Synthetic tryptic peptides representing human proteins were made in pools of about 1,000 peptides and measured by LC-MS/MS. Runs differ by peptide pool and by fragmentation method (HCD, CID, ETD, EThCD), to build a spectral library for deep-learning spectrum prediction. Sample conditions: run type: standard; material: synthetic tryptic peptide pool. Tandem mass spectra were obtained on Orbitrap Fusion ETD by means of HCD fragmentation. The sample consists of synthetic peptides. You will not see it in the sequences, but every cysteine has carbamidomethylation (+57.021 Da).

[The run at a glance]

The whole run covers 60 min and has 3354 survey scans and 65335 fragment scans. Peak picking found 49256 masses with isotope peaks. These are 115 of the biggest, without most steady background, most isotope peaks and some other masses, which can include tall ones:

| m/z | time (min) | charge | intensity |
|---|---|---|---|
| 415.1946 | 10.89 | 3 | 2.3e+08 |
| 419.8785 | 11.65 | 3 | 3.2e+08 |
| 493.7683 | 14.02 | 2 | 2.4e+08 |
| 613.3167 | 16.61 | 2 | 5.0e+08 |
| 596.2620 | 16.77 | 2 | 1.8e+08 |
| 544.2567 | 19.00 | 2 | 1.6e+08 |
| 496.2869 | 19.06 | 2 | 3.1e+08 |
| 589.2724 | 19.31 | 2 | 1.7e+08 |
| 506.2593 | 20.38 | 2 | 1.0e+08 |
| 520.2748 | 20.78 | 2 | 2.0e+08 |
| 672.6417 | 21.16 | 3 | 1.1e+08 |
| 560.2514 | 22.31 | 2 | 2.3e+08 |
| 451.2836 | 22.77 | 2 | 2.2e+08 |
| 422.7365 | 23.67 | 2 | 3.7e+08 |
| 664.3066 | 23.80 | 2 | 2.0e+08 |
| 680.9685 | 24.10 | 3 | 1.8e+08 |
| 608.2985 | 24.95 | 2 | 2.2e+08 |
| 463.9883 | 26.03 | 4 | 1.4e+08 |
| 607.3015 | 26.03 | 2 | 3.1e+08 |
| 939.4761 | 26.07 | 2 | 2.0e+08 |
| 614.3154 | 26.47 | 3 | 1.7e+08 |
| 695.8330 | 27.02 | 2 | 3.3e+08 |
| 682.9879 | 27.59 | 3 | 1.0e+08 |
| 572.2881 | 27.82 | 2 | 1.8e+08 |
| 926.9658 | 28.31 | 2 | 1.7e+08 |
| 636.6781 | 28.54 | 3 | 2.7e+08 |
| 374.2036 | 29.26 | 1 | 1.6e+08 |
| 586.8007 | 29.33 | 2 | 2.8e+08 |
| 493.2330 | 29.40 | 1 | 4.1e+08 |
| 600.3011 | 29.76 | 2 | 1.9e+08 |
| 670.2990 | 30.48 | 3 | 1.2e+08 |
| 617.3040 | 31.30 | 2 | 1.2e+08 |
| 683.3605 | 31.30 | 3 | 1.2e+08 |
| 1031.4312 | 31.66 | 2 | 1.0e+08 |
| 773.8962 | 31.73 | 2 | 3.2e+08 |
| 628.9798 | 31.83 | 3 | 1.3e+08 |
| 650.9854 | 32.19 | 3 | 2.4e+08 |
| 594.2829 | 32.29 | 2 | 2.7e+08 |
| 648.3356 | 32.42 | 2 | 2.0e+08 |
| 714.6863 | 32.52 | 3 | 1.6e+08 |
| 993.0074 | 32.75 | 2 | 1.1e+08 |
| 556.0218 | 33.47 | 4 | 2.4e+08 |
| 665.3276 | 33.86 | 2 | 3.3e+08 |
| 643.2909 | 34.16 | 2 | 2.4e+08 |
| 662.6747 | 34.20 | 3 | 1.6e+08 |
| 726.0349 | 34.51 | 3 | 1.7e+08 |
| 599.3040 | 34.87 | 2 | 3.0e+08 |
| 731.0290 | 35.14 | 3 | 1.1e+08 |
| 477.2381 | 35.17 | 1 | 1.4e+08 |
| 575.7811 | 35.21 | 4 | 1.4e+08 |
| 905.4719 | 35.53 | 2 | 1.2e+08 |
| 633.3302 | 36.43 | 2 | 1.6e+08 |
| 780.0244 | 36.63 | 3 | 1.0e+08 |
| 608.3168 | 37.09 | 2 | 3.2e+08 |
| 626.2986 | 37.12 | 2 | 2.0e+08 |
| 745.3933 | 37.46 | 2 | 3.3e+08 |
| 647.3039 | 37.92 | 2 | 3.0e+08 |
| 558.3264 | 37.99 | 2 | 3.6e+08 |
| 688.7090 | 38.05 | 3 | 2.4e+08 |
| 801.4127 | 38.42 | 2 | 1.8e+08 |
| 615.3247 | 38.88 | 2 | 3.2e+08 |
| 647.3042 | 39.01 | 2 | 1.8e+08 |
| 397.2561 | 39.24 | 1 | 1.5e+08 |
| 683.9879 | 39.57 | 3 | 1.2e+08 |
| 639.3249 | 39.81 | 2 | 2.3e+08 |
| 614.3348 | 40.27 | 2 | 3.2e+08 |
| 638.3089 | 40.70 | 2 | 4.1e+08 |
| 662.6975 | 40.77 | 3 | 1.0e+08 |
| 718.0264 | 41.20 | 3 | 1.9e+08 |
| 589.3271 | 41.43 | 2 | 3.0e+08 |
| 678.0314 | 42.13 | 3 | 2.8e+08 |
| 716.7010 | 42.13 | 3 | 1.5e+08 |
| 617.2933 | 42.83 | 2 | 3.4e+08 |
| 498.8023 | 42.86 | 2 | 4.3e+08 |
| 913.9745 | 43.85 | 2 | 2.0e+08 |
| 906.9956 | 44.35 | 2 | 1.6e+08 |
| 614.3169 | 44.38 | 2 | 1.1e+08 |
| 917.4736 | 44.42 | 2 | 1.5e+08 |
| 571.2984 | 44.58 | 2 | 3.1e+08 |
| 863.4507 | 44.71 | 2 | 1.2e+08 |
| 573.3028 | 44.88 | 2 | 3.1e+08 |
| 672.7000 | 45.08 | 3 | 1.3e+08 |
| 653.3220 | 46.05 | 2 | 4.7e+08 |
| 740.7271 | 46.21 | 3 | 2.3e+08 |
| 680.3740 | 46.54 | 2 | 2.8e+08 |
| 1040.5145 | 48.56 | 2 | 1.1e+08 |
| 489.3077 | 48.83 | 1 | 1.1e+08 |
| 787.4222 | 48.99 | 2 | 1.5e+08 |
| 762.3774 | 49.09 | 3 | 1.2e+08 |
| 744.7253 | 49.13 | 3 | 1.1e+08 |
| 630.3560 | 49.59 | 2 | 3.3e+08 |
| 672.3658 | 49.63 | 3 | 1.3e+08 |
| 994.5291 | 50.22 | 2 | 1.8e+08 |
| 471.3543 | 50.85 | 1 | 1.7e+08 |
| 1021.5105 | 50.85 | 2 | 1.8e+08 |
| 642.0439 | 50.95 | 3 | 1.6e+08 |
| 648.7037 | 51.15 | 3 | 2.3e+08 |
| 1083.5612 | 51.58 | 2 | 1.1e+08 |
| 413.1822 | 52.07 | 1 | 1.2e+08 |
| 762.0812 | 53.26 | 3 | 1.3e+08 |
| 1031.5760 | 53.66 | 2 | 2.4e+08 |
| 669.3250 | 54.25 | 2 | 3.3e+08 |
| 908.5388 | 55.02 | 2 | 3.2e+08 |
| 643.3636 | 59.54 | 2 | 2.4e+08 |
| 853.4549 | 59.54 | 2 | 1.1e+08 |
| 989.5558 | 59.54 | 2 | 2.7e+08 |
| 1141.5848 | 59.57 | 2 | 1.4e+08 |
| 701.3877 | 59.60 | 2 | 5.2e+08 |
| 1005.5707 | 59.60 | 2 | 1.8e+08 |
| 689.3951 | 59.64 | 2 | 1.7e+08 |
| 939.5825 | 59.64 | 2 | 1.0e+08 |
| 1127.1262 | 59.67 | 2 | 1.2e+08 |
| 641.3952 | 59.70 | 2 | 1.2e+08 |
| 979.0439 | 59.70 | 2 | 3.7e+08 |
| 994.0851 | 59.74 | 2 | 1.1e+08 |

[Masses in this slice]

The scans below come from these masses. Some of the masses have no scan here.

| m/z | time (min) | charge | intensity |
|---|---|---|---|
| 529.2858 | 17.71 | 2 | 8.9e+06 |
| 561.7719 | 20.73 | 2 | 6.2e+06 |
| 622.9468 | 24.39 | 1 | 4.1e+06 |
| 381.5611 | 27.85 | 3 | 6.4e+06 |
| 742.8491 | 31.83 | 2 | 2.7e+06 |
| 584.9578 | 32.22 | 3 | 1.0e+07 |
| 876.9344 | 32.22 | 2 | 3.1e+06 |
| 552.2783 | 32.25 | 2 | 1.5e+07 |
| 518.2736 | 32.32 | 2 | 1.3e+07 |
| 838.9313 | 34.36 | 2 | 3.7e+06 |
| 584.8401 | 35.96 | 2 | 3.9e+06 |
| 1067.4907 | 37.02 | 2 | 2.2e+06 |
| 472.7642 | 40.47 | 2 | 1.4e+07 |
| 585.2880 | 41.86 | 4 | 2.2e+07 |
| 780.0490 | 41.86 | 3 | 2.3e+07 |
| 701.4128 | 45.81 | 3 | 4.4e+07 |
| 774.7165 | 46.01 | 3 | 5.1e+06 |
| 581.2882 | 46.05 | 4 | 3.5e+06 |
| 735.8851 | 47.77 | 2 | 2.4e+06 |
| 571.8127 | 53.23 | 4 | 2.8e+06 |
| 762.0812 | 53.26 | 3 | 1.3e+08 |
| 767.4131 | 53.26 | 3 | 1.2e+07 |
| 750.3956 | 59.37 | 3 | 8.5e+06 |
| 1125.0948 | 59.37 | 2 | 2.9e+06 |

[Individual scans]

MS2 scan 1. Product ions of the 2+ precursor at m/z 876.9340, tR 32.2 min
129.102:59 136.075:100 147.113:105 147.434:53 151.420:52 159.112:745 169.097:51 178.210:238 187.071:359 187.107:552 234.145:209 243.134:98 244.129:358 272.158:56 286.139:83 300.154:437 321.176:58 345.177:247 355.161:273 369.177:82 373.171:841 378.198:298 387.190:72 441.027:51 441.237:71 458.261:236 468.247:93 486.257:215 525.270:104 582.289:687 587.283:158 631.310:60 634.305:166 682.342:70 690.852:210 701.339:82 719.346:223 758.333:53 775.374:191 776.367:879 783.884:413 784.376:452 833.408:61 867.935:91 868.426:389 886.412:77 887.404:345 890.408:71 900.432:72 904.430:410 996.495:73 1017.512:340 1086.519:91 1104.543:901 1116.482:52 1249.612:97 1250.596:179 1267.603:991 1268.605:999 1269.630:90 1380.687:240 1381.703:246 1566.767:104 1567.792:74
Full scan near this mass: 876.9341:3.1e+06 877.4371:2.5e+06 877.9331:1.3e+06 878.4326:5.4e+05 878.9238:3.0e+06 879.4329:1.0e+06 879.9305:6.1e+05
Shortlist:
* SVGEIYSLQGHGFGSSK, probability 99%
Labelled peaks:
* 129.102 = y_1-H2O
* 136.075 = Imm-Y
* 147.113 = y_1
* 159.112 = a_2
* 169.097 = b_2-H2O
* 187.071 = int. GE
* 187.107 = b_2
* 234.145 = y_2
* 243.134 = int. EI
* 244.129 = b_3
* 286.139 = int. VGE
* 300.154 = int. GEI
* 321.176 = y_3
* 345.177 = a_4
* 355.161 = b_4-H2O
* 373.171 = b_4
* 378.198 = y_4
* 458.261 = a_5
* 468.247 = b_5-H2O
* 486.257 = b_5
* 525.270 = y_5
* 582.289 = y_6
* 631.310 = b_6-H2O
* 634.305 = y_12++
* 682.342 = y_13-NH3++
* 690.852 = y_13++
* 701.339 = y_7-H2O
* 719.346 = y_7
* 775.374 = y_15-NH3++
* 776.367 = y_8
* 783.884 = y_15++
* 784.376 = y_15++ iso1
* 833.408 = y_16++
* 867.935 = p-H2O++
* 868.426 = p-NH3++
* 886.412 = y_9-H2O
* 887.404 = y_9-NH3
* 904.430 = y_9
* 1017.512 = y_10
* 1086.519 = y_11-H2O
* 1104.543 = y_11
* 1249.612 = y_12-H2O
* 1250.596 = y_12-NH3
* 1267.603 = y_12
* 1268.605 = y_12 iso1
* 1380.687 = y_13
* 1381.703 = y_13 iso1
* 1566.767 = y_15
* 1567.792 = y_15 iso1

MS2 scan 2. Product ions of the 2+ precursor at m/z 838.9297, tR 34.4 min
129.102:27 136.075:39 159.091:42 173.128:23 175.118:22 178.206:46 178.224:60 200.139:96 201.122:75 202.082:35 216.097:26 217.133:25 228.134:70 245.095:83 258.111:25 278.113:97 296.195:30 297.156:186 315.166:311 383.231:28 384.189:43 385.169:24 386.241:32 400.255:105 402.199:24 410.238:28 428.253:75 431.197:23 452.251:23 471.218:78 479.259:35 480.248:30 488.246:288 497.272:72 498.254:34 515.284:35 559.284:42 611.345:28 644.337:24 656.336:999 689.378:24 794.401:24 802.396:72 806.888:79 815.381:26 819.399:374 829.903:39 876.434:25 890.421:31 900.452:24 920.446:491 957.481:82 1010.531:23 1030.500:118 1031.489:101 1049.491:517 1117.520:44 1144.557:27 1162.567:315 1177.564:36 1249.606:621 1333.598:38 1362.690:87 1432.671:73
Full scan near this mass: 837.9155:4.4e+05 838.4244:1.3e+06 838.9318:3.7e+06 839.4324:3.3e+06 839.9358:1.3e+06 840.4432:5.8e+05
Shortlist:
* LSNLSLETYPAPRES, probability 99%
Labelled peaks:
* 136.075 = Imm-Y
* 173.128 = a_2
* 200.139 = int. NL-CO
* 201.122 = b_2
* 202.082 = int. SN
* 228.134 = int. NL
* 297.156 = b_3-H2O
* 315.166 = b_3
* 400.255 = a_4
* 402.199 = int. SNLS
* 410.238 = b_4-H2O
* 428.253 = b_4
* 471.218 = y_4-NH3
* 488.246 = y_4
* 497.272 = b_5-H2O
* 498.254 = b_5-NH3
* 515.284 = b_5
* 559.284 = y_5
* 611.345 = b_6-NH3
* 656.336 = y_6
* 819.399 = y_7
* 920.446 = y_8
* 1031.489 = y_9-H2O
* 1049.491 = y_9
* 1144.557 = y_10-H2O
* 1162.567 = y_10
* 1249.606 = y_11
* 1362.690 = y_12

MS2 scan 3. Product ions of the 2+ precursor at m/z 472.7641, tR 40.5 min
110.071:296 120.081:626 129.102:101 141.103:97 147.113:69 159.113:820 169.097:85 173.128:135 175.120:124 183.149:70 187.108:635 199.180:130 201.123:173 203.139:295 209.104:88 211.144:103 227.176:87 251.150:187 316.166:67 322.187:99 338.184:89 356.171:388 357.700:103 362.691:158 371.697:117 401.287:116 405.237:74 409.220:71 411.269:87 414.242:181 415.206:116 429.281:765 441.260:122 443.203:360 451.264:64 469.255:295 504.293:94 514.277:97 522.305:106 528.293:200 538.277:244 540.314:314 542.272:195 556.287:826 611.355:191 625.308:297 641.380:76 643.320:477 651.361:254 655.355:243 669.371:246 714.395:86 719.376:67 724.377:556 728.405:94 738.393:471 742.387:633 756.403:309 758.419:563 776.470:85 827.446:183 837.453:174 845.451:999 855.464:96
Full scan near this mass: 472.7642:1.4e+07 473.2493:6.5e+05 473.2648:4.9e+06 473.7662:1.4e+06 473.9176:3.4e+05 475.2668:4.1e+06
Shortlist:
* VSFAHLSLA, probability 99%
Labelled peaks:
* 110.071 = Imm-H
* 120.081 = Imm-F
* 159.113 = a_2
* 169.097 = b_2-H2O
* 173.128 = int. LS-CO
* 187.108 = b_2
* 201.123 = int. LS
* 203.139 = y_2
* 209.104 = int. AH
* 251.150 = int. HL
* 316.166 = b_3-H2O
* 322.187 = int. AHL
* 338.184 = int. HLS
* 356.171 = int. FAH
* 362.691 = b_7-H2O++
* 371.697 = b_7++
* 409.220 = int. AHLS
* 443.203 = int. SFAH
* 451.264 = int. HLSL
* 469.255 = int. FAHL
* 514.277 = a_5
* 522.305 = y_5-H2O
* 540.314 = y_5
* 542.272 = b_5
* 611.355 = y_6
* 655.355 = b_6
* 714.395 = a_7
* 724.377 = b_7-H2O
* 742.387 = b_7
* 758.419 = y_7
* 827.446 = y_8-H2O
* 837.453 = b_8-H2O
* 845.451 = y_8
* 855.464 = b_8

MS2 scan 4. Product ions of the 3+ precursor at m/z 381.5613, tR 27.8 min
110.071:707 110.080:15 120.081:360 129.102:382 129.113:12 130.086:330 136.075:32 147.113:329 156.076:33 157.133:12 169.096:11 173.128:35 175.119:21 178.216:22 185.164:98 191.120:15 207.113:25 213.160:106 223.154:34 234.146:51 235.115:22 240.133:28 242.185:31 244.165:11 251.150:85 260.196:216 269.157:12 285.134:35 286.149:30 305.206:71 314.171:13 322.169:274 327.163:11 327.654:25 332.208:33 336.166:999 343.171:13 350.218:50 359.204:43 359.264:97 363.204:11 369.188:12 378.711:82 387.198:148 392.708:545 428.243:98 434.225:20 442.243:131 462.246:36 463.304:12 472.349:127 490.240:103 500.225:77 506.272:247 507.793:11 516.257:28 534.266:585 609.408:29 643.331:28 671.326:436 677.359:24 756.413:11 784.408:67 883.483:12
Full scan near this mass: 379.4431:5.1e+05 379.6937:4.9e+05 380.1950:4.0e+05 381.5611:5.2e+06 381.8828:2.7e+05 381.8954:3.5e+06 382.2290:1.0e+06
Shortlist:
* RETFHLVLK, probability 99%
Labelled peaks:
* 110.071 = Imm-H
* 120.081 = Imm-F
* 129.102 = y_1-H2O
* 129.113 = a_1
* 130.086 = y_1-NH3
* 147.113 = y_1
* 185.164 = int. LV-CO
* 213.160 = int. LV
* 223.154 = int. HL-CO
* 242.185 = y_2-H2O
* 251.150 = int. HL
* 260.196 = y_2
* 285.134 = int. FH
* 286.149 = b_2
* 305.206 = y_5++
* 327.163 = b_5-H2O++
* 327.654 = b_5-NH3++
* 336.166 = b_5++
* 350.218 = int. HLV
* 359.204 = a_3
* 359.264 = y_3
* 369.188 = b_3-H2O
* 387.198 = b_3
* 392.708 = b_6++
* 442.243 = b_7++
* 463.304 = int. HLVL
* 472.349 = y_4
* 506.272 = a_4
* 516.257 = b_4-H2O
* 534.266 = b_4
* 609.408 = y_5
* 643.331 = a_5
* 671.326 = b_5
* 756.413 = a_6
* 784.408 = b_6
* 883.483 = b_7

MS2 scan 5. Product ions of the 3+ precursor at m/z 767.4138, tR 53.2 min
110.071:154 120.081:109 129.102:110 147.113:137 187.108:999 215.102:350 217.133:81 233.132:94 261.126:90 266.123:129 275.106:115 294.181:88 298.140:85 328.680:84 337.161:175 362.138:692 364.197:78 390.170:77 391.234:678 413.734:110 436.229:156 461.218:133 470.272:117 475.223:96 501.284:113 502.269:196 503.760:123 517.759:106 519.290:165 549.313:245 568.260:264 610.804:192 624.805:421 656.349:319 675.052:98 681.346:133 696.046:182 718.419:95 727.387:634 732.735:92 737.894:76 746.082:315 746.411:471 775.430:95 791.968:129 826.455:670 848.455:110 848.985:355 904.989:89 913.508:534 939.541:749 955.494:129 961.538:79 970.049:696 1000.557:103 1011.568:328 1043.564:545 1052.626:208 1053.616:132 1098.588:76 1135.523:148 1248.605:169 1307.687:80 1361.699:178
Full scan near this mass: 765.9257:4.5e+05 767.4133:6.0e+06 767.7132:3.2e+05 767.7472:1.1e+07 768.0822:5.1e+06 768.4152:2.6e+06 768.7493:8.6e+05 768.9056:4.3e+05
Shortlist:
* DVM(ox)LENFRNLLLVAHQPFK, probability 99%
Labelled peaks:
* 110.071 = Imm-H
* 120.081 = Imm-F
* 129.102 = y_1-H2O
* 147.113 = y_1
* 187.108 = a_2
* 215.102 = b_2
* 233.132 = int. M(ox)L-CO
* 261.126 = int. M(ox)L
* 266.123 = int. HQ
* 294.181 = y_2
* 298.140 = b_3-CH4SO
* 328.680 = y_5++
* 337.161 = int. AHQ
* 362.138 = b_3
* 364.197 = y_6++
* 390.170 = int. M(ox)LE
* 391.234 = y_3
* 413.734 = y_7++
* 436.229 = int. VAHQ
* 470.272 = y_8++
* 475.223 = b_4
* 501.284 = y_4-H2O
* 502.269 = y_4-NH3
* 519.290 = y_4
* 568.260 = b_9++
* 624.805 = b_10++
* 656.349 = y_5
* 681.346 = b_11++
* 696.046 = y_17+++
* 727.387 = y_6
* 737.894 = b_12++
* 746.082 = p-CH4SO+++
* 746.411 = p-CH4SO+++ iso1
* 791.968 = y_13++
* 826.455 = y_7
* 848.985 = y_14++
* 904.989 = y_15-NH3++
* 913.508 = y_15++
* 939.541 = y_8
* 955.494 = b_16++
* 961.538 = y_16-NH3++
* 970.049 = y_16++
* 1011.568 = y_17-CH4SO++
* 1043.564 = y_17++
* 1052.626 = y_9
* 1053.616 = y_9 iso1
* 1135.523 = b_9
* 1248.605 = b_10
* 1361.699 = b_11

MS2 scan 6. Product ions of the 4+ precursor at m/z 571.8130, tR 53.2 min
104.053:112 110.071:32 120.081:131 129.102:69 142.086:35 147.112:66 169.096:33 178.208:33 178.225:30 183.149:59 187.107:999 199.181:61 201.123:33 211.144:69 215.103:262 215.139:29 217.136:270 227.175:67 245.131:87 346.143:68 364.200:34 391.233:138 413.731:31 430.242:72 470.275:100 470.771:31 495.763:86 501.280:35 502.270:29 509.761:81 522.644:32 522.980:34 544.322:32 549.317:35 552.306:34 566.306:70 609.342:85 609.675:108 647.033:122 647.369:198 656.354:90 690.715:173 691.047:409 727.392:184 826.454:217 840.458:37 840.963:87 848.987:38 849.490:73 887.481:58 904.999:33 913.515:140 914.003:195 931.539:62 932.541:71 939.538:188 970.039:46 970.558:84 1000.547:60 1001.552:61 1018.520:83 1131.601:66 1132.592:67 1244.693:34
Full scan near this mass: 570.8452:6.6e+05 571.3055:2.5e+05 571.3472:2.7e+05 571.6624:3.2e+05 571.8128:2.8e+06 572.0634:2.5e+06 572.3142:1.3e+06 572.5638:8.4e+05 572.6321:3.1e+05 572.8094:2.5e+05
Relative to scan 5, this peptide measures about 16.00 Da lighter. The peaks in common include that scan's y_6++, y_7, y_7++, y_8, y_8++, y_14++, y_15++ and y_16++. Shifted by that mass, divided by the ion's charge: scan 5's b_3 to 346.143, y_17+++ to 690.715.
Shortlist:
* DVMLENFRNLLLVAHQPFK, probability 99%
Labelled peaks:
* 104.053 = Imm-M
* 110.071 = Imm-H
* 120.081 = Imm-F
* 129.102 = y_1-H2O
* 147.112 = y_1
* 187.107 = a_2
* 199.181 = int. LL-CO
* 215.103 = b_2
* 217.136 = int. ML-CO
* 227.175 = int. LL
* 245.131 = int. ML
* 346.143 = b_3
* 364.200 = y_6++
* 391.233 = y_3
* 413.731 = y_7++
* 470.275 = y_8++
* 470.771 = y_8++ iso1
* 501.280 = y_4-H2O
* 502.270 = y_4-NH3
* 609.342 = y_15+++
* 609.675 = y_15+++ iso1
* 647.033 = y_16+++
* 647.369 = y_16+++ iso1
* 656.354 = y_5
* 690.715 = y_17+++
* 691.047 = y_17+++ iso1
* 727.392 = y_6
* 826.454 = y_7
* 840.458 = y_14-NH3++
* 848.987 = y_14++
* 849.490 = y_14++ iso1
* 904.999 = y_15-NH3++
* 913.515 = y_15++
* 914.003 = y_15++ iso1
* 939.538 = y_8
* 970.039 = y_16++

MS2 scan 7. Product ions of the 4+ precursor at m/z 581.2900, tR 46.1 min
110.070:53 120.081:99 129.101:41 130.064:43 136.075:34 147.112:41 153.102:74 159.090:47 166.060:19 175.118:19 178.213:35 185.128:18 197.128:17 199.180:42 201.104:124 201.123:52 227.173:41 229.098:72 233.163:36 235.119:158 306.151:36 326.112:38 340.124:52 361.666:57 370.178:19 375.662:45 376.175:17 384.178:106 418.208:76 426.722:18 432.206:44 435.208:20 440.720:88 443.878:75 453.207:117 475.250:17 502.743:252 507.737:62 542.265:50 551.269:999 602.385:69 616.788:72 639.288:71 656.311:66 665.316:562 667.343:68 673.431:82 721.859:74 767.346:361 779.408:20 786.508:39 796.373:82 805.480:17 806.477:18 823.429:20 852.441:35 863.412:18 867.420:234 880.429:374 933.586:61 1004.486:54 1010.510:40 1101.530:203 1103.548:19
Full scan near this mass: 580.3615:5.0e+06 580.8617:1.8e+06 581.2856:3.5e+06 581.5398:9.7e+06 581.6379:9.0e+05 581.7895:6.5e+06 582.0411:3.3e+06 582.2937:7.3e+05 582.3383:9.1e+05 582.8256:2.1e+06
Shortlist:
* DSHLWQLLPMPHAEYEVTR, probability 99%
Labelled peaks:
* 110.070 = Imm-H
* 136.075 = Imm-Y
* 159.090 = Imm-W
* 175.118 = y_1
* 199.180 = int. LL-CO
* 201.104 = int. PM-CO
* 201.123 = int. VT
* 227.173 = int. LL
* 229.098 = int. PM
* 235.119 = int. PH
* 306.151 = int. PHA
* 340.124 = b_3
* 375.662 = b_6-NH3++
* 384.178 = b_6++
* 432.206 = b_7-NH3++
* 440.720 = b_7++
* 443.878 = y_11+++
* 453.207 = b_4
* 502.743 = y_8++
* 542.265 = y_9-H2O++
* 551.269 = y_9++
* 616.788 = y_10++
* 639.288 = b_5
* 656.311 = y_11-H2O++
* 665.316 = y_11++
* 667.343 = y_5
* 721.859 = y_12++
* 767.346 = b_6
* 796.373 = y_6
* 852.441 = a_7
* 863.412 = b_7-NH3
* 867.420 = y_7
* 880.429 = b_7
* 1004.486 = y_8
* 1101.530 = y_9

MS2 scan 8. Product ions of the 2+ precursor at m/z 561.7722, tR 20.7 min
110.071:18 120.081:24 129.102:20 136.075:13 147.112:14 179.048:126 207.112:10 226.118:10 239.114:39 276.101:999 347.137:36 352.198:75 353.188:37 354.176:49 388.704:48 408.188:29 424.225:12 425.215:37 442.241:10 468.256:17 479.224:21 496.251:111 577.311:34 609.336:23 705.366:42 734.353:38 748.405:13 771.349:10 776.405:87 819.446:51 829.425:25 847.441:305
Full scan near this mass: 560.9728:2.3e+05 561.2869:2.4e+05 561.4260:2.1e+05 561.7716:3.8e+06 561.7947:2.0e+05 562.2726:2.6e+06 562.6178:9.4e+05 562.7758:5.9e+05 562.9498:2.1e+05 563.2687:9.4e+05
Shortlist:
* THLPGAQAAPC, probability 99%
Labelled peaks:
* 110.071 = Imm-H
* 179.048 = y_1
* 226.118 = int. PGA
* 239.114 = b_2
* 276.101 = y_2
* 347.137 = y_3
* 352.198 = b_3
* 353.188 = b_7++
* 354.176 = int. PGAQ
* 388.704 = b_8++
* 424.225 = b_9++
* 425.215 = int. PGAQA
* 496.251 = int. PGAQAA
* 577.311 = b_6
* 705.366 = b_7
* 748.405 = a_8
* 771.349 = y_8
* 776.405 = b_8
* 819.446 = a_9
* 829.425 = b_9-H2O
* 847.441 = b_9

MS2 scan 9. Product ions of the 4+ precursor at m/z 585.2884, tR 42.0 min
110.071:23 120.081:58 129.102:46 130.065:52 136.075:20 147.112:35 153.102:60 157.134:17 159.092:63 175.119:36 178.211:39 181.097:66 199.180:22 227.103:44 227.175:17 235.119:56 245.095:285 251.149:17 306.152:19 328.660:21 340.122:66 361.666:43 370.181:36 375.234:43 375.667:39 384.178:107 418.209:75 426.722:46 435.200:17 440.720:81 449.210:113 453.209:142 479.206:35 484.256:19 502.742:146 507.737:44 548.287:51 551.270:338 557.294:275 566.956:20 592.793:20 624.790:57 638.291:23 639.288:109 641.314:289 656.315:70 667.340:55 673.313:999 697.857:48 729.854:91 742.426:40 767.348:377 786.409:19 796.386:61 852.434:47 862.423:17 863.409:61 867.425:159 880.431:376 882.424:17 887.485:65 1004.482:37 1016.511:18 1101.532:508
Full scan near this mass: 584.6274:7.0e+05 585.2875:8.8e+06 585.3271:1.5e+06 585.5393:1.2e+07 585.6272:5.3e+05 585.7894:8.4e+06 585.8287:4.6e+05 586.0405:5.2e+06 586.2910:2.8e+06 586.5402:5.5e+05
Against scan 7, this peptide measures about 15.99 Da heavier. Recurring here: that scan's y_1, y_5, y_6, y_7, y_8, y_8++, y_9 and y_9++. Moved by the same mass, divided by the ion's charge: that scan's y_10++ to 624.790, y_11++ to 673.313, y_11+++ to 449.210, y_12++ to 729.854.
Shortlist:
* DSHLWQLLPM(ox)PHAEYEVTR, probability 99%
Labelled peaks:
* 110.071 = Imm-H
* 136.075 = Imm-Y
* 159.092 = Imm-W
* 175.119 = y_1
* 199.180 = int. LL-CO
* 227.175 = int. LL
* 235.119 = int. PH
* 245.095 = int. PM(ox)
* 251.149 = int. HL
* 306.152 = int. PHA
* 340.122 = b_3
* 375.234 = y_3
* 375.667 = b_6-NH3++
* 384.178 = b_6++
* 435.200 = b_4-H2O
* 440.720 = b_7++
* 449.210 = y_11+++
* 453.209 = b_4
* 479.206 = int. PM(ox)PH
* 502.742 = y_8++
* 551.270 = y_9++
* 592.793 = y_10-CH4SO++
* 624.790 = y_10++
* 639.288 = b_5
* 641.314 = y_11-CH4SO++
* 667.340 = y_5
* 673.313 = y_11++
* 697.857 = y_12-CH4SO++
* 729.854 = y_12++
* 767.348 = b_6
* 786.409 = y_13++
* 796.386 = y_6
* 852.434 = a_7
* 862.423 = b_7-H2O
* 863.409 = b_7-NH3
* 867.425 = y_7
* 880.431 = b_7
* 1004.482 = y_8
* 1101.532 = y_9

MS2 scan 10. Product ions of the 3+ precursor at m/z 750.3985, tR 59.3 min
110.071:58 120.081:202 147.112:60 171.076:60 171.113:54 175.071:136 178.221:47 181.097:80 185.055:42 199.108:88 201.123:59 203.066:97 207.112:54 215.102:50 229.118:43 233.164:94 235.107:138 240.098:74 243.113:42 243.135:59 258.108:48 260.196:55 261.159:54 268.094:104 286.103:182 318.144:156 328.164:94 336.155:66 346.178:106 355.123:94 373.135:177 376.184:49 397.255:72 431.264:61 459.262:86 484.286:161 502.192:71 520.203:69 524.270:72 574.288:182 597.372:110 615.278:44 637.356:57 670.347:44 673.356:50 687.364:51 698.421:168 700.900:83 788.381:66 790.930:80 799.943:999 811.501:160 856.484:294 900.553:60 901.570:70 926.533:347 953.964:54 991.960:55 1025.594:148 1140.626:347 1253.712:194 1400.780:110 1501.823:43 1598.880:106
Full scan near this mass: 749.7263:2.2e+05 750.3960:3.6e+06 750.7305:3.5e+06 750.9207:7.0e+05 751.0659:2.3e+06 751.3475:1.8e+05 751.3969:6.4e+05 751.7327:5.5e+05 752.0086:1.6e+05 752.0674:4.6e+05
Shortlist:
* DSTSFLPTFLDVDLTISHIK, probability 99%
Labelled peaks:
* 110.071 = Imm-H
* 120.081 = Imm-F
* 147.112 = y_1
* 171.113 = int. PT-CO
* 175.071 = a_2
* 181.097 = int. PT-H2O
* 185.055 = b_2-H2O
* 199.108 = int. PT
* 201.123 = int. IS
* 203.066 = b_2
* 207.112 = int. SF-CO
* 215.102 = int. DV
* 229.118 = int. LD
* 233.164 = int. FL-CO
* 235.107 = int. SF
* 260.196 = y_2
* 261.159 = int. FL
* 286.103 = b_3-H2O
* 318.144 = int. TSF-H2O
* 328.164 = int. PTF-H2O
* 336.155 = int. TSF
* 346.178 = int. PTF
* 373.135 = b_4-H2O
* 376.184 = int. FLD
* 397.255 = y_3
* 459.262 = int. FLPT
* 484.286 = y_4
* 520.203 = b_5-H2O
* 574.288 = int. PTFLD
* 597.372 = y_5
* 673.356 = int. PTFLDV
* 698.421 = y_6
* 700.900 = y_12++
* 790.930 = y_14-H2O++
* 799.943 = y_14++
* 811.501 = y_7
* 856.484 = y_15++
* 926.533 = y_8
* 1025.594 = y_9
* 1140.626 = y_10
* 1253.712 = y_11
* 1400.780 = y_12
* 1501.823 = y_13
* 1598.880 = y_14

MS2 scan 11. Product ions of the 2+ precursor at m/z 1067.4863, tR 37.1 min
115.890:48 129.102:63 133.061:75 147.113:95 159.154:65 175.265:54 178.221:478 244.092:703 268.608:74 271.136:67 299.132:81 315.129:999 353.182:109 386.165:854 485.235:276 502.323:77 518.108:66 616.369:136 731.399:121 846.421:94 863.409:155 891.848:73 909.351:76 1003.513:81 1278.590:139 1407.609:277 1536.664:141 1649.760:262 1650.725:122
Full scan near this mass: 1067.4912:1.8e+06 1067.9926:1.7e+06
Shortlist:
* DQAAVLEEDTTDDDNLELK, probability 99%
Labelled peaks:
* 129.102 = y_1-H2O
* 147.113 = y_1
* 244.092 = b_2
* 271.136 = int. QAA
* 315.129 = b_3
* 386.165 = b_4
* 485.235 = b_5
* 502.323 = y_4
* 616.369 = y_5
* 731.399 = y_6
* 846.421 = y_7
* 1278.590 = y_11
* 1407.609 = y_12
* 1536.664 = y_13
* 1649.760 = y_14

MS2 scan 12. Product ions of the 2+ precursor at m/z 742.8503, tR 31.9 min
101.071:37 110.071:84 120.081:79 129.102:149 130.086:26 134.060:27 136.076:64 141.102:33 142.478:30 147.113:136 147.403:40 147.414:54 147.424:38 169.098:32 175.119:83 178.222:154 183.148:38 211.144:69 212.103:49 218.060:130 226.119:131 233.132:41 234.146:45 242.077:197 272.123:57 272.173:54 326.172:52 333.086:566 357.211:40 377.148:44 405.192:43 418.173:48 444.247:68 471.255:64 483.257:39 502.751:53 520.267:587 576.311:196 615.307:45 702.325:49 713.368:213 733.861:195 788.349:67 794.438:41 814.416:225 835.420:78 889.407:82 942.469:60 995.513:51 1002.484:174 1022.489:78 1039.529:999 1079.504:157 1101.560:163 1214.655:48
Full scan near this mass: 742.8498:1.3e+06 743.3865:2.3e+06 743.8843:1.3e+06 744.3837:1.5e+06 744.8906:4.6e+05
Shortlist:
* GCDLPQTHSLSNR, probability 99%
Labelled peaks:
* 101.071 = Imm-Q
* 110.071 = Imm-H
* 175.119 = y_1
* 183.148 = int. LP-CO
* 211.144 = int. LP
* 218.060 = b_2
* 226.119 = int. PQ
* 326.172 = int. DLP
* 333.086 = b_3
* 520.267 = y_9++
* 576.311 = y_5
* 713.368 = y_6
* 814.416 = y_7
* 942.469 = y_8
* 1039.529 = y_9

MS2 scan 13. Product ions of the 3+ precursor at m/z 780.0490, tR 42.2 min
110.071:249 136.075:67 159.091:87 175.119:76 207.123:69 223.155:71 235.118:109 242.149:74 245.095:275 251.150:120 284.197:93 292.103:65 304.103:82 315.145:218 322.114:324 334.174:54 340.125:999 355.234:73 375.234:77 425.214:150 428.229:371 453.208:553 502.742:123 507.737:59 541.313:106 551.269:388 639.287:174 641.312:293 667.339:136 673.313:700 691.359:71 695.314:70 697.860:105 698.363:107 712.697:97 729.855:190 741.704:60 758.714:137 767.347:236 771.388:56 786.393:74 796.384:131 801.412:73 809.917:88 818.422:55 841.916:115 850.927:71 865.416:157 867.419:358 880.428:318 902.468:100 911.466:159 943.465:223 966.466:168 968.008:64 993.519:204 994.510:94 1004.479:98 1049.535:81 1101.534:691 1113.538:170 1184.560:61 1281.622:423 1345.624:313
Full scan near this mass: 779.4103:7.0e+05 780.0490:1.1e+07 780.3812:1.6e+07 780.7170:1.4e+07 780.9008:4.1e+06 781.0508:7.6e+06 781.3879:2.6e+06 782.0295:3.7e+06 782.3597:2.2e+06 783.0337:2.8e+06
Same neutral mass as scan 9, at another charge and at about the same time. The peaks in common include scan 9's y_7, y_8, y_8++, y_9, y_9++, y_11++, y_12++ and y_13++.
Shortlist:
* DSHLWQLLPM(ox)PHAEYEVTR, probability 99%
Labelled peaks:
* 110.071 = Imm-H
* 136.075 = Imm-Y
* 159.091 = Imm-W
* 175.119 = y_1
* 207.123 = int. PH-CO
* 223.155 = int. HL-CO
* 235.118 = int. PH
* 242.149 = int. QL
* 245.095 = int. PM(ox)
* 251.150 = int. HL
* 315.145 = int. WQ
* 322.114 = b_3-H2O
* 334.174 = y_5++
* 340.125 = b_3
* 355.234 = int. QLL
* 375.234 = y_3
* 425.214 = a_4
* 428.229 = int. LWQ
* 453.208 = b_4
* 502.742 = y_8++
* 541.313 = int. LWQL
* 551.269 = y_9++
* 639.287 = b_5
* 641.312 = y_11-CH4SO++
* 667.339 = y_5
* 673.313 = y_11++
* 697.860 = y_12-CH4SO++
* 698.363 = y_12-CH4SO++ iso1
* 712.697 = y_17+++
* 729.855 = y_12++
* 741.704 = y_18+++
* 758.714 = p-CH4SO+++
* 767.347 = b_6
* 786.393 = y_13++
* 796.384 = y_6
* 841.916 = y_14-NH3++
* 867.419 = y_7
* 880.428 = b_7
* 911.466 = y_15-CH4SO++
* 943.465 = y_15++
* 993.519 = b_8
* 994.510 = b_8 iso1
* 1004.479 = y_8
* 1101.534 = y_9
* 1184.560 = y_10-CH4SO
* 1281.622 = y_11-CH4SO
* 1345.624 = y_11

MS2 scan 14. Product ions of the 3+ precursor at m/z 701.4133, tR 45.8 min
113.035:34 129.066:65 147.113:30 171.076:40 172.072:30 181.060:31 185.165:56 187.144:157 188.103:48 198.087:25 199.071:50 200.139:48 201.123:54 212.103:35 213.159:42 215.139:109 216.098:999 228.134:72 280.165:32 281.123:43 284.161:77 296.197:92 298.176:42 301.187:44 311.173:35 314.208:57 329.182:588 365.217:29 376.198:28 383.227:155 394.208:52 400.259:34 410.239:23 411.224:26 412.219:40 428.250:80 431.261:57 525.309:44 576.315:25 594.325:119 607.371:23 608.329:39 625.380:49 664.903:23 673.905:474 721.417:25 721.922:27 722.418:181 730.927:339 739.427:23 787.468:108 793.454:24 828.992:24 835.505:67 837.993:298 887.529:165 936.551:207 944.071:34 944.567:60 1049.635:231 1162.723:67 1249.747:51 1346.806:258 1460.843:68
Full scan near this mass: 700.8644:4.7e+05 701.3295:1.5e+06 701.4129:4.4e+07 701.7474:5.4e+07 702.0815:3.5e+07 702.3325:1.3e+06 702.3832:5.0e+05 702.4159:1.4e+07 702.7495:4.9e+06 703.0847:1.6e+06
Shortlist:
* TNLVTINPSIITLKYGNLK, probability 99%
Labelled peaks:
* 147.113 = y_1
* 172.072 = int. GN
* 185.165 = int. LV-CO
* 187.144 = int. TI-CO
* 188.103 = a_2
* 198.087 = b_2-H2O
* 199.071 = b_2-NH3
* 200.139 = int. NL-CO
* 201.123 = int. VT
* 212.103 = int. NP
* 213.159 = int. LV
* 215.139 = int. TI
* 216.098 = b_2
* 228.134 = int. NL
* 280.165 = int. PSI-H2O
* 296.197 = int. LVT-H2O
* 298.176 = int. PSI
* 301.187 = a_3
* 311.173 = b_3-H2O
* 314.208 = int. LVT
* 329.182 = b_3
* 400.259 = a_4
* 410.239 = b_4-H2O
* 411.224 = b_4-NH3
* 412.219 = int. INPS
* 428.250 = b_4
* 431.261 = y_4
* 594.325 = y_5
* 625.380 = y_11++
* 664.903 = y_12-H2O++
* 673.905 = y_12++
* 721.922 = y_13-H2O++
* 722.418 = y_6
* 730.927 = y_13++
* 787.468 = y_14++
* 828.992 = y_15-H2O++
* 835.505 = y_7
* 837.993 = y_15++
* 887.529 = y_16++
* 936.551 = y_8
* 944.071 = y_17++
* 944.567 = y_17++ iso1
* 1049.635 = y_9
* 1162.723 = y_10
* 1249.747 = y_11
* 1346.806 = y_12
* 1460.843 = y_13

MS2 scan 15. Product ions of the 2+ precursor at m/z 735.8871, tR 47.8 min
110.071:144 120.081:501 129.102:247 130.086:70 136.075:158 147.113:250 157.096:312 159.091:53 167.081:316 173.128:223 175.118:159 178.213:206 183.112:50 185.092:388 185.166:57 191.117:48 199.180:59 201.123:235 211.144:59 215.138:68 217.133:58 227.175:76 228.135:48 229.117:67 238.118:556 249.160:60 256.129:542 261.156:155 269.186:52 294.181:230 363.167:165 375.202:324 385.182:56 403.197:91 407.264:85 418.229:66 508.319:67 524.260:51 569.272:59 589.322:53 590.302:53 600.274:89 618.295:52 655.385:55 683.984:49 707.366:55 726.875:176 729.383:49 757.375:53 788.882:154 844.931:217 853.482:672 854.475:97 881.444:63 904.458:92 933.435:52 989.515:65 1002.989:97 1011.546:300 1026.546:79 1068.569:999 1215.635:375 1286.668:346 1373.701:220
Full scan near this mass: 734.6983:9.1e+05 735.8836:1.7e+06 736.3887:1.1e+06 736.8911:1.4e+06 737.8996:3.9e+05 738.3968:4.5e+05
Shortlist:
* PSAFGGTPTFTLFK, probability 99%
Labelled peaks:
* 120.081 = Imm-F
* 129.102 = y_1-H2O
* 130.086 = y_1-NH3
* 147.113 = y_1
* 157.096 = a_2
* 167.081 = b_2-H2O
* 185.092 = b_2
* 215.138 = int. TL
* 228.135 = a_3
* 238.118 = b_3-H2O
* 256.129 = b_3
* 261.156 = int. LF
* 294.181 = y_2
* 363.167 = int. SAFG
* 375.202 = a_4
* 385.182 = b_4-H2O
* 403.197 = b_4
* 407.264 = y_3
* 508.319 = y_4
* 600.274 = b_7-H2O
* 618.295 = b_7
* 655.385 = y_5
* 707.366 = int. PTFTLF
* 726.875 = p-H2O++
* 853.482 = y_7
* 854.475 = y_7 iso1
* 1011.546 = y_9
* 1068.569 = y_10
* 1215.635 = y_11
* 1286.668 = y_12
* 1373.701 = y_13

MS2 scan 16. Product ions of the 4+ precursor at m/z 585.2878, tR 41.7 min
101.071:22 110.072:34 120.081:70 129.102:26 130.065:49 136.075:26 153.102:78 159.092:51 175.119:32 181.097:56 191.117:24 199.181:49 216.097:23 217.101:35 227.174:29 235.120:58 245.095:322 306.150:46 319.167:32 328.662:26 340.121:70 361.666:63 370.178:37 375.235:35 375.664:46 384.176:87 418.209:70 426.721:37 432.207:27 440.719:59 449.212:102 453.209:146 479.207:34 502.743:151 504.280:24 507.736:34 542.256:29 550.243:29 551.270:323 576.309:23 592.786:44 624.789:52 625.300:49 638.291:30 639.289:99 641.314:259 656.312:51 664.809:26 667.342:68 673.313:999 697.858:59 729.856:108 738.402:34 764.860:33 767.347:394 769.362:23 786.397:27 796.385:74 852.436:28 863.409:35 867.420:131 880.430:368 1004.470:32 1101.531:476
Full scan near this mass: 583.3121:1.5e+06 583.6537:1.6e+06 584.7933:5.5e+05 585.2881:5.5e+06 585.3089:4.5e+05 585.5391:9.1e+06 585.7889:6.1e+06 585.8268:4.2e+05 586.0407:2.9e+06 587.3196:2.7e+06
The same precursor as scan 9 and at about the same time. Shared peaks include that scan's y_8++, y_9, y_9++, y_10++, y_11++, y_11+++, y_12++ and y_13++.
Shortlist:
* DSHLWQLLPM(ox)PHAEYEVTR, probability 99%
Labelled peaks:
* 101.071 = Imm-Q
* 110.072 = Imm-H
* 136.075 = Imm-Y
* 159.092 = Imm-W
* 175.119 = y_1
* 199.181 = int. LL-CO
* 217.101 = int. PM(ox)-CO
* 227.174 = int. LL
* 235.120 = int. PH
* 245.095 = int. PM(ox)
* 340.121 = b_3
* 375.235 = y_3
* 375.664 = b_6-NH3++
* 384.176 = b_6++
* 432.207 = b_7-NH3++
* 440.719 = b_7++
* 449.212 = y_11+++
* 453.209 = b_4
* 479.207 = int. PM(ox)PH
* 502.743 = y_8++
* 504.280 = y_4
* 550.243 = int. PM(ox)PHA
* 551.270 = y_9++
* 592.786 = y_10-CH4SO++
* 624.789 = y_10++
* 625.300 = y_10++ iso1
* 639.289 = b_5
* 641.314 = y_11-CH4SO++
* 667.342 = y_5
* 673.313 = y_11++
* 697.858 = y_12-CH4SO++
* 729.856 = y_12++
* 767.347 = b_6
* 786.397 = y_13++
* 796.385 = y_6
* 852.436 = a_7
* 863.409 = b_7-NH3
* 867.420 = y_7
* 880.430 = b_7
* 1004.470 = y_8
* 1101.531 = y_9

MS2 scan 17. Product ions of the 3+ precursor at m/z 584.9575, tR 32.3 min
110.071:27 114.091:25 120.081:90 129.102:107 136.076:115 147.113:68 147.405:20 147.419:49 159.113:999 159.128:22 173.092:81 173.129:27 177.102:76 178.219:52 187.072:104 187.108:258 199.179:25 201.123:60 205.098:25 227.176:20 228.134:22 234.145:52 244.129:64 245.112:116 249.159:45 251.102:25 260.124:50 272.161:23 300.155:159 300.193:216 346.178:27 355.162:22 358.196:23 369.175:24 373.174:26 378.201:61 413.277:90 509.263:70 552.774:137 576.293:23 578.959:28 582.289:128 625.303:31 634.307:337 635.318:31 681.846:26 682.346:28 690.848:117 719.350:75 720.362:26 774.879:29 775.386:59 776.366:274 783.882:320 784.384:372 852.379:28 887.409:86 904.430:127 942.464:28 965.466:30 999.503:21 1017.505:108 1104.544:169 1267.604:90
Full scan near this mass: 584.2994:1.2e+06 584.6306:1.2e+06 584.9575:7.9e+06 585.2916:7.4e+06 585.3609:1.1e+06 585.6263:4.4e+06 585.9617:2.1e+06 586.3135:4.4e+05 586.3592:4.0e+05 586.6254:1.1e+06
Same neutral mass as scan 1, at another charge and at about the same time. The peaks in common include that scan's y_8, y_9, y_10, y_11, y_12, y_12++, y_13++ and y_15++.
Shortlist:
* SVGEIYSLQGHGFGSSK, probability 99%
Labelled peaks:
* 110.071 = Imm-H
* 120.081 = Imm-F
* 129.102 = y_1-H2O
* 136.076 = Imm-Y
* 147.113 = y_1
* 159.113 = a_2
* 173.129 = int. SL-CO
* 177.102 = int. GF-CO
* 187.072 = int. GE
* 187.108 = b_2
* 201.123 = int. SL
* 205.098 = int. GF
* 234.145 = y_2
* 244.129 = b_3
* 251.102 = int. YS
* 300.155 = int. GEI
* 355.162 = b_4-H2O
* 373.174 = b_4
* 378.201 = y_4
* 509.263 = y_10++
* 552.774 = y_11++
* 578.959 = p-H2O+++
* 582.289 = y_6
* 625.303 = y_12-H2O++
* 634.307 = y_12++
* 681.846 = y_13-H2O++
* 682.346 = y_13-NH3++
* 690.848 = y_13++
* 719.350 = y_7
* 720.362 = y_7 iso1
* 774.879 = y_15-H2O++
* 776.366 = y_8
* 783.882 = y_15++
* 784.384 = y_15++ iso1
* 887.409 = y_9-NH3
* 904.430 = y_9
* 999.503 = y_10-H2O
* 1017.505 = y_10
* 1104.544 = y_11
* 1267.604 = y_12

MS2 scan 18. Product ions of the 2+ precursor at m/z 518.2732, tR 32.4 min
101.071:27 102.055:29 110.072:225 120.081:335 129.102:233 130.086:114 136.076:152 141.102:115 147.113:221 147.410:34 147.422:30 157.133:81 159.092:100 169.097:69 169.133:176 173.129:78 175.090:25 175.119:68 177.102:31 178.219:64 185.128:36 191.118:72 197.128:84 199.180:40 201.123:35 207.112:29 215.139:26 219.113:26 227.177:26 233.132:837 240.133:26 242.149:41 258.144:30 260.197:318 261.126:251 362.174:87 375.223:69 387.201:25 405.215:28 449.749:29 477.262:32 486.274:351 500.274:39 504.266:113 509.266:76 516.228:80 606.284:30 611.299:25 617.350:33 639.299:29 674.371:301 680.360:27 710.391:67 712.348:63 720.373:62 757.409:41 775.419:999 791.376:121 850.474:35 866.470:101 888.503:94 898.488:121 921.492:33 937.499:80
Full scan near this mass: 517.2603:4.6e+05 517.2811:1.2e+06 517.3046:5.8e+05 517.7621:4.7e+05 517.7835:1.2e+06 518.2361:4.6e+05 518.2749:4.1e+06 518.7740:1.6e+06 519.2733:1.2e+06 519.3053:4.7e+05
Shortlist:
* M(ox)ITGLEDLK, probability 99%
Labelled peaks:
* 102.055 = Imm-E
* 129.102 = y_1-H2O
* 130.086 = y_1-NH3
* 147.113 = y_1
* 197.128 = b_2-CH4SO
* 215.139 = int. IT
* 233.132 = a_2
* 260.197 = y_2
* 261.126 = b_2
* 362.174 = b_3
* 375.223 = y_3
* 486.274 = p-CH4SO++
* 504.266 = y_4
* 509.266 = p-H2O++
* 617.350 = y_5
* 674.371 = y_6
* 712.348 = b_7-CH4SO
* 757.409 = y_7-H2O
* 775.419 = y_7
* 888.503 = y_8

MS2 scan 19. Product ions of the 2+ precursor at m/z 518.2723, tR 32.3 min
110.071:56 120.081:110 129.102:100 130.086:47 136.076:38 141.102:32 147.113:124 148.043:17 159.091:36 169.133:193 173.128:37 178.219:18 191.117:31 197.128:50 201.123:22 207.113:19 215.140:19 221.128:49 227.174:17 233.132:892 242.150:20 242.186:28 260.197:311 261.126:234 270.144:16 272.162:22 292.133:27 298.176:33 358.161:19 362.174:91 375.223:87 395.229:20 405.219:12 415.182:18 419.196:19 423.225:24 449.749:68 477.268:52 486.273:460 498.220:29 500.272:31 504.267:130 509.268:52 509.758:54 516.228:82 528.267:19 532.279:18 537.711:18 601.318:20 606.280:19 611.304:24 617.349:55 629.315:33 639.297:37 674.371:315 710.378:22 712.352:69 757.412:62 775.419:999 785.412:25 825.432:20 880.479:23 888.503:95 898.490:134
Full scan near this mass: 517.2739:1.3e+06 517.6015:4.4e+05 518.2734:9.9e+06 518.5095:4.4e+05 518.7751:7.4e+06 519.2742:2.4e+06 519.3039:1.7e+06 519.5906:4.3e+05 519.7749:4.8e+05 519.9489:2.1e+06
Same precursor as scan 18 and at about the same time. Recurring here: that scan's y_1, y_2, y_3, y_4, y_5, y_6, y_7 and y_8.
Shortlist:
* M(ox)ITGLEDLK, probability 99%
Labelled peaks:
* 129.102 = y_1-H2O
* 130.086 = y_1-NH3
* 147.113 = y_1
* 197.128 = b_2-CH4SO
* 215.140 = int. IT
* 233.132 = a_2
* 242.186 = y_2-H2O
* 260.197 = y_2
* 261.126 = b_2
* 272.162 = int. ITG
* 298.176 = b_3-CH4SO
* 358.161 = int. LED
* 362.174 = b_3
* 375.223 = y_3
* 415.182 = int. GLED
* 419.196 = b_4
* 486.273 = p-CH4SO++
* 504.267 = y_4
* 509.268 = p-H2O++
* 509.758 = p-NH3++
* 532.279 = b_5
* 617.349 = y_5
* 674.371 = y_6
* 712.352 = b_7-CH4SO
* 757.412 = y_7-H2O
* 775.419 = y_7
* 825.432 = b_8-CH4SO
* 888.503 = y_8

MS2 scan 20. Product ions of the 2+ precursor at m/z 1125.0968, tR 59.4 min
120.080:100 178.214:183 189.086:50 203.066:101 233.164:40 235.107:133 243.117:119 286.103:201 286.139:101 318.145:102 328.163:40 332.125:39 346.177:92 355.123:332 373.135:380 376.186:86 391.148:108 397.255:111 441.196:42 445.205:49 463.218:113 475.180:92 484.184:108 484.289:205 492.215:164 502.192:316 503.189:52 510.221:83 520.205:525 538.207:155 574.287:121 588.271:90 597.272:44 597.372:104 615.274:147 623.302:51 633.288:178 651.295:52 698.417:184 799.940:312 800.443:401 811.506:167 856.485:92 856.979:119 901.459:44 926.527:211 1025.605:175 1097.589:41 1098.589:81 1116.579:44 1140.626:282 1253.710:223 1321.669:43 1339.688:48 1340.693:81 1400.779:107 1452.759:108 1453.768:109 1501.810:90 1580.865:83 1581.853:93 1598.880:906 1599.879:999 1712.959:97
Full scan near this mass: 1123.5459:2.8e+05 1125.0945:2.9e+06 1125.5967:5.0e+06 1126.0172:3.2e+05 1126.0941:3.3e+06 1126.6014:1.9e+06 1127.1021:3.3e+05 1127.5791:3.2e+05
Same neutral mass as scan 10, at another charge and at about the same time. Shared peaks include that scan's y_9, y_10, y_11, y_12, y_13, y_14, y_14++ and y_15++.
Shortlist:
* DSTSFLPTFLDVDLTISHIK, probability 90%
Labelled peaks:
* 120.080 = Imm-F
* 189.086 = int. ST
* 203.066 = b_2
* 235.107 = int. SF
* 286.103 = b_3-H2O
* 328.163 = int. PTF-H2O
* 346.177 = int. PTF
* 373.135 = b_4-H2O
* 376.186 = int. FLD
* 391.148 = b_4
* 397.255 = y_3
* 484.289 = y_4
* 510.221 = a_5
* 520.205 = b_5-H2O
* 538.207 = b_5
* 574.287 = int. PTFLD
* 597.372 = y_5
* 623.302 = a_6
* 633.288 = b_6-H2O
* 651.295 = b_6
* 698.417 = y_6
* 799.940 = y_14++
* 800.443 = y_14++ iso1
* 811.506 = y_7
* 856.485 = y_15++
* 856.979 = y_15++ iso1
* 926.527 = y_8
* 1025.605 = y_9
* 1116.579 = p-NH3++
* 1140.626 = y_10
* 1253.710 = y_11
* 1400.779 = y_12
* 1501.810 = y_13
* 1580.865 = y_14-H2O
* 1581.853 = y_14-NH3
* 1598.880 = y_14
* 1599.879 = y_14 iso1

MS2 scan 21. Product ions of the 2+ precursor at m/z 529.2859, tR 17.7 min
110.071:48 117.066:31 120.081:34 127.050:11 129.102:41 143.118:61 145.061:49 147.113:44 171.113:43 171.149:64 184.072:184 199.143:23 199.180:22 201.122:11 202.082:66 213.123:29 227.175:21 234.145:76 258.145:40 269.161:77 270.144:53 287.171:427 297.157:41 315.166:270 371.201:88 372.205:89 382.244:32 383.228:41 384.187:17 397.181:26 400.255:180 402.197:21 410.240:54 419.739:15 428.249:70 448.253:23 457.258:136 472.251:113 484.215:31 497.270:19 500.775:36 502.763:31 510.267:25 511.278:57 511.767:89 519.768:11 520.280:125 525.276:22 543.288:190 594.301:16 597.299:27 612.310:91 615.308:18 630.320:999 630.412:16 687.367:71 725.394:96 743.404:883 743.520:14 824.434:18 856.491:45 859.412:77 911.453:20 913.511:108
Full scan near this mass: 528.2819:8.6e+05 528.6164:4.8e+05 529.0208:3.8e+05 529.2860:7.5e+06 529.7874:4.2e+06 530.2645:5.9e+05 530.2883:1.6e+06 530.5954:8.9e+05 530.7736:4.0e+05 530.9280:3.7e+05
Shortlist: not identified

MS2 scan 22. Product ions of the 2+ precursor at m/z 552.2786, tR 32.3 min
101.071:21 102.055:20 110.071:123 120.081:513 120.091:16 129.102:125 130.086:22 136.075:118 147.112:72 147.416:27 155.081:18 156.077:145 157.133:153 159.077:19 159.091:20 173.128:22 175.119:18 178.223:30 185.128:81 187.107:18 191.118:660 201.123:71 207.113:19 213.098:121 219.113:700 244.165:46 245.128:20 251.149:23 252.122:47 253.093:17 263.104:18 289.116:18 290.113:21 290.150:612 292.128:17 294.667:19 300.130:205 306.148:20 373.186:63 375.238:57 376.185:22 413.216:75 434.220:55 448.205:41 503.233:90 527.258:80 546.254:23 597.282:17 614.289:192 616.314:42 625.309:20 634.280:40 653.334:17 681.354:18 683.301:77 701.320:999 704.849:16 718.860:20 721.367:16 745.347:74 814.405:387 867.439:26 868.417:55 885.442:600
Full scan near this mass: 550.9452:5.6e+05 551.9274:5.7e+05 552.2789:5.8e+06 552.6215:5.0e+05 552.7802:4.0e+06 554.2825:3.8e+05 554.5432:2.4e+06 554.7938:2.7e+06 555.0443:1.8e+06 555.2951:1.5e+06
Shortlist:
* AFAISSNLSGH, probability 99%
Labelled peaks:
* 110.071 = Imm-H
* 120.081 = Imm-F
* 156.077 = y_1
* 157.133 = int. AI-CO
* 173.128 = int. IS-CO
* 185.128 = int. AI
* 191.118 = a_2
* 201.123 = int. IS
* 213.098 = y_2
* 219.113 = b_2
* 289.116 = int. SSN
* 290.150 = b_3
* 300.130 = y_3
* 413.216 = y_4
* 434.220 = y_9-H2O++
* 527.258 = y_5
* 614.289 = y_6
* 701.320 = y_7
* 814.405 = y_8
* 867.439 = y_9-H2O
* 868.417 = y_9-NH3
* 885.442 = y_9

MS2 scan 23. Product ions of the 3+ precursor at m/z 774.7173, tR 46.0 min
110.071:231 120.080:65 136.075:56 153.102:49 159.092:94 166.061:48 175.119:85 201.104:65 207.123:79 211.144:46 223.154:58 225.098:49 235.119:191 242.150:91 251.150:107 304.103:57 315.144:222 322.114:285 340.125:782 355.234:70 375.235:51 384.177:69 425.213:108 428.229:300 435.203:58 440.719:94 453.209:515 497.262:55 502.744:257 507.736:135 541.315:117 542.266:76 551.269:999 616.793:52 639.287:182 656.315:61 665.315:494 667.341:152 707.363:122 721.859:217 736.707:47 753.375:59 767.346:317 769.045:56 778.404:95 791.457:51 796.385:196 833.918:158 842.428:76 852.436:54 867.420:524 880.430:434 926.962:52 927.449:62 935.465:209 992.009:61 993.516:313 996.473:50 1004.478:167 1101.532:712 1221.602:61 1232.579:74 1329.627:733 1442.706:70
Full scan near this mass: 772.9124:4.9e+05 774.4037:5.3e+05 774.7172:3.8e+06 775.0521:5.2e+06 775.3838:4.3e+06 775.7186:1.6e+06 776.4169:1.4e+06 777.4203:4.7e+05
The same neutral mass as scan 7, in a different charge state and at about the same time. Shared peaks include scan 7's y_7, y_8, y_8++, y_9, y_9++, y_10++, y_11++ and y_12++.
Shortlist:
* DSHLWQLLPMPHAEYEVTR, probability 99%
Labelled peaks:
* 110.071 = Imm-H
* 136.075 = Imm-Y
* 159.092 = Imm-W
* 175.119 = y_1
* 207.123 = int. PH-CO
* 211.144 = int. LP
* 223.154 = int. HL-CO
* 225.098 = int. SH
* 235.119 = int. PH
* 242.150 = int. QL
* 251.150 = int. HL
* 315.144 = int. WQ
* 322.114 = b_3-H2O
* 340.125 = b_3
* 355.234 = int. QLL
* 375.235 = y_3
* 384.177 = b_6++
* 425.213 = y_7-H2O++
* 428.229 = int. LWQ
* 435.203 = b_4-H2O
* 440.719 = b_7++
* 453.209 = b_4
* 497.262 = b_8++
* 502.744 = y_8++
* 541.315 = int. LWQL
* 542.266 = y_9-H2O++
* 551.269 = y_9++
* 616.793 = y_10++
* 639.287 = b_5
* 656.315 = y_11-H2O++
* 665.315 = y_11++
* 667.341 = y_5
* 707.363 = y_17+++
* 721.859 = y_12++
* 767.346 = b_6
* 769.045 = p-NH3+++
* 778.404 = y_13++
* 796.385 = y_6
* 833.918 = y_14-NH3++
* 842.428 = y_14++
* 852.436 = a_7
* 867.420 = y_7
* 880.430 = b_7
* 926.962 = y_15-NH3++
* 927.449 = y_15-NH3++ iso1
* 935.465 = y_15++
* 992.009 = y_16++
* 993.516 = b_8
* 1004.478 = y_8
* 1101.532 = y_9
* 1221.602 = b_10
* 1232.579 = y_10
* 1329.627 = y_11
* 1442.706 = y_12

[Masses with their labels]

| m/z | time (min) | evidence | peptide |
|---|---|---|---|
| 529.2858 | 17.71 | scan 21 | not assigned |
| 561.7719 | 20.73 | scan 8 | THLPGAQAAPC |
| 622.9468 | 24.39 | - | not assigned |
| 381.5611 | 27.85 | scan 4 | RETFHLVLK |
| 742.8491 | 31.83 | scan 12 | GCDLPQTHSLSNR |
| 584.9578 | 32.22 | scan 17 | SVGEIYSLQGHGFGSSK |
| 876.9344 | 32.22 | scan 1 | SVGEIYSLQGHGFGSSK |
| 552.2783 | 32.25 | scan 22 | AFAISSNLSGH |
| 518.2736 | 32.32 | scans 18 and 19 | M(ox)ITGLEDLK |
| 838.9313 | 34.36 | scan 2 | LSNLSLETYPAPRES |
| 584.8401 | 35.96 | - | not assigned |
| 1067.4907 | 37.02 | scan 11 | DQAAVLEEDTTDDDNLELK |
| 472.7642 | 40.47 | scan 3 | VSFAHLSLA |
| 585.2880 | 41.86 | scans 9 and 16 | DSHLWQLLPM(ox)PHAEYEVTR |
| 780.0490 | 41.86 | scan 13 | DSHLWQLLPM(ox)PHAEYEVTR |
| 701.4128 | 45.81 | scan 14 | TNLVTINPSIITLKYGNLK |
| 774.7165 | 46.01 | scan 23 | DSHLWQLLPMPHAEYEVTR |
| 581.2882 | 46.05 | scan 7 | DSHLWQLLPMPHAEYEVTR |
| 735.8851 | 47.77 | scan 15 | PSAFGGTPTFTLFK |
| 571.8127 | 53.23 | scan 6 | DVMLENFRNLLLVAHQPFK |
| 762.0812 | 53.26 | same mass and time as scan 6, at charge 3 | DVMLENFRNLLLVAHQPFK |
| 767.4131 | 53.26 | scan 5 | DVM(ox)LENFRNLLLVAHQPFK |
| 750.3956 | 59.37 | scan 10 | DSTSFLPTFLDVDLTISHIK |
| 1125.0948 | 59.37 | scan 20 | DSTSFLPTFLDVDLTISHIK |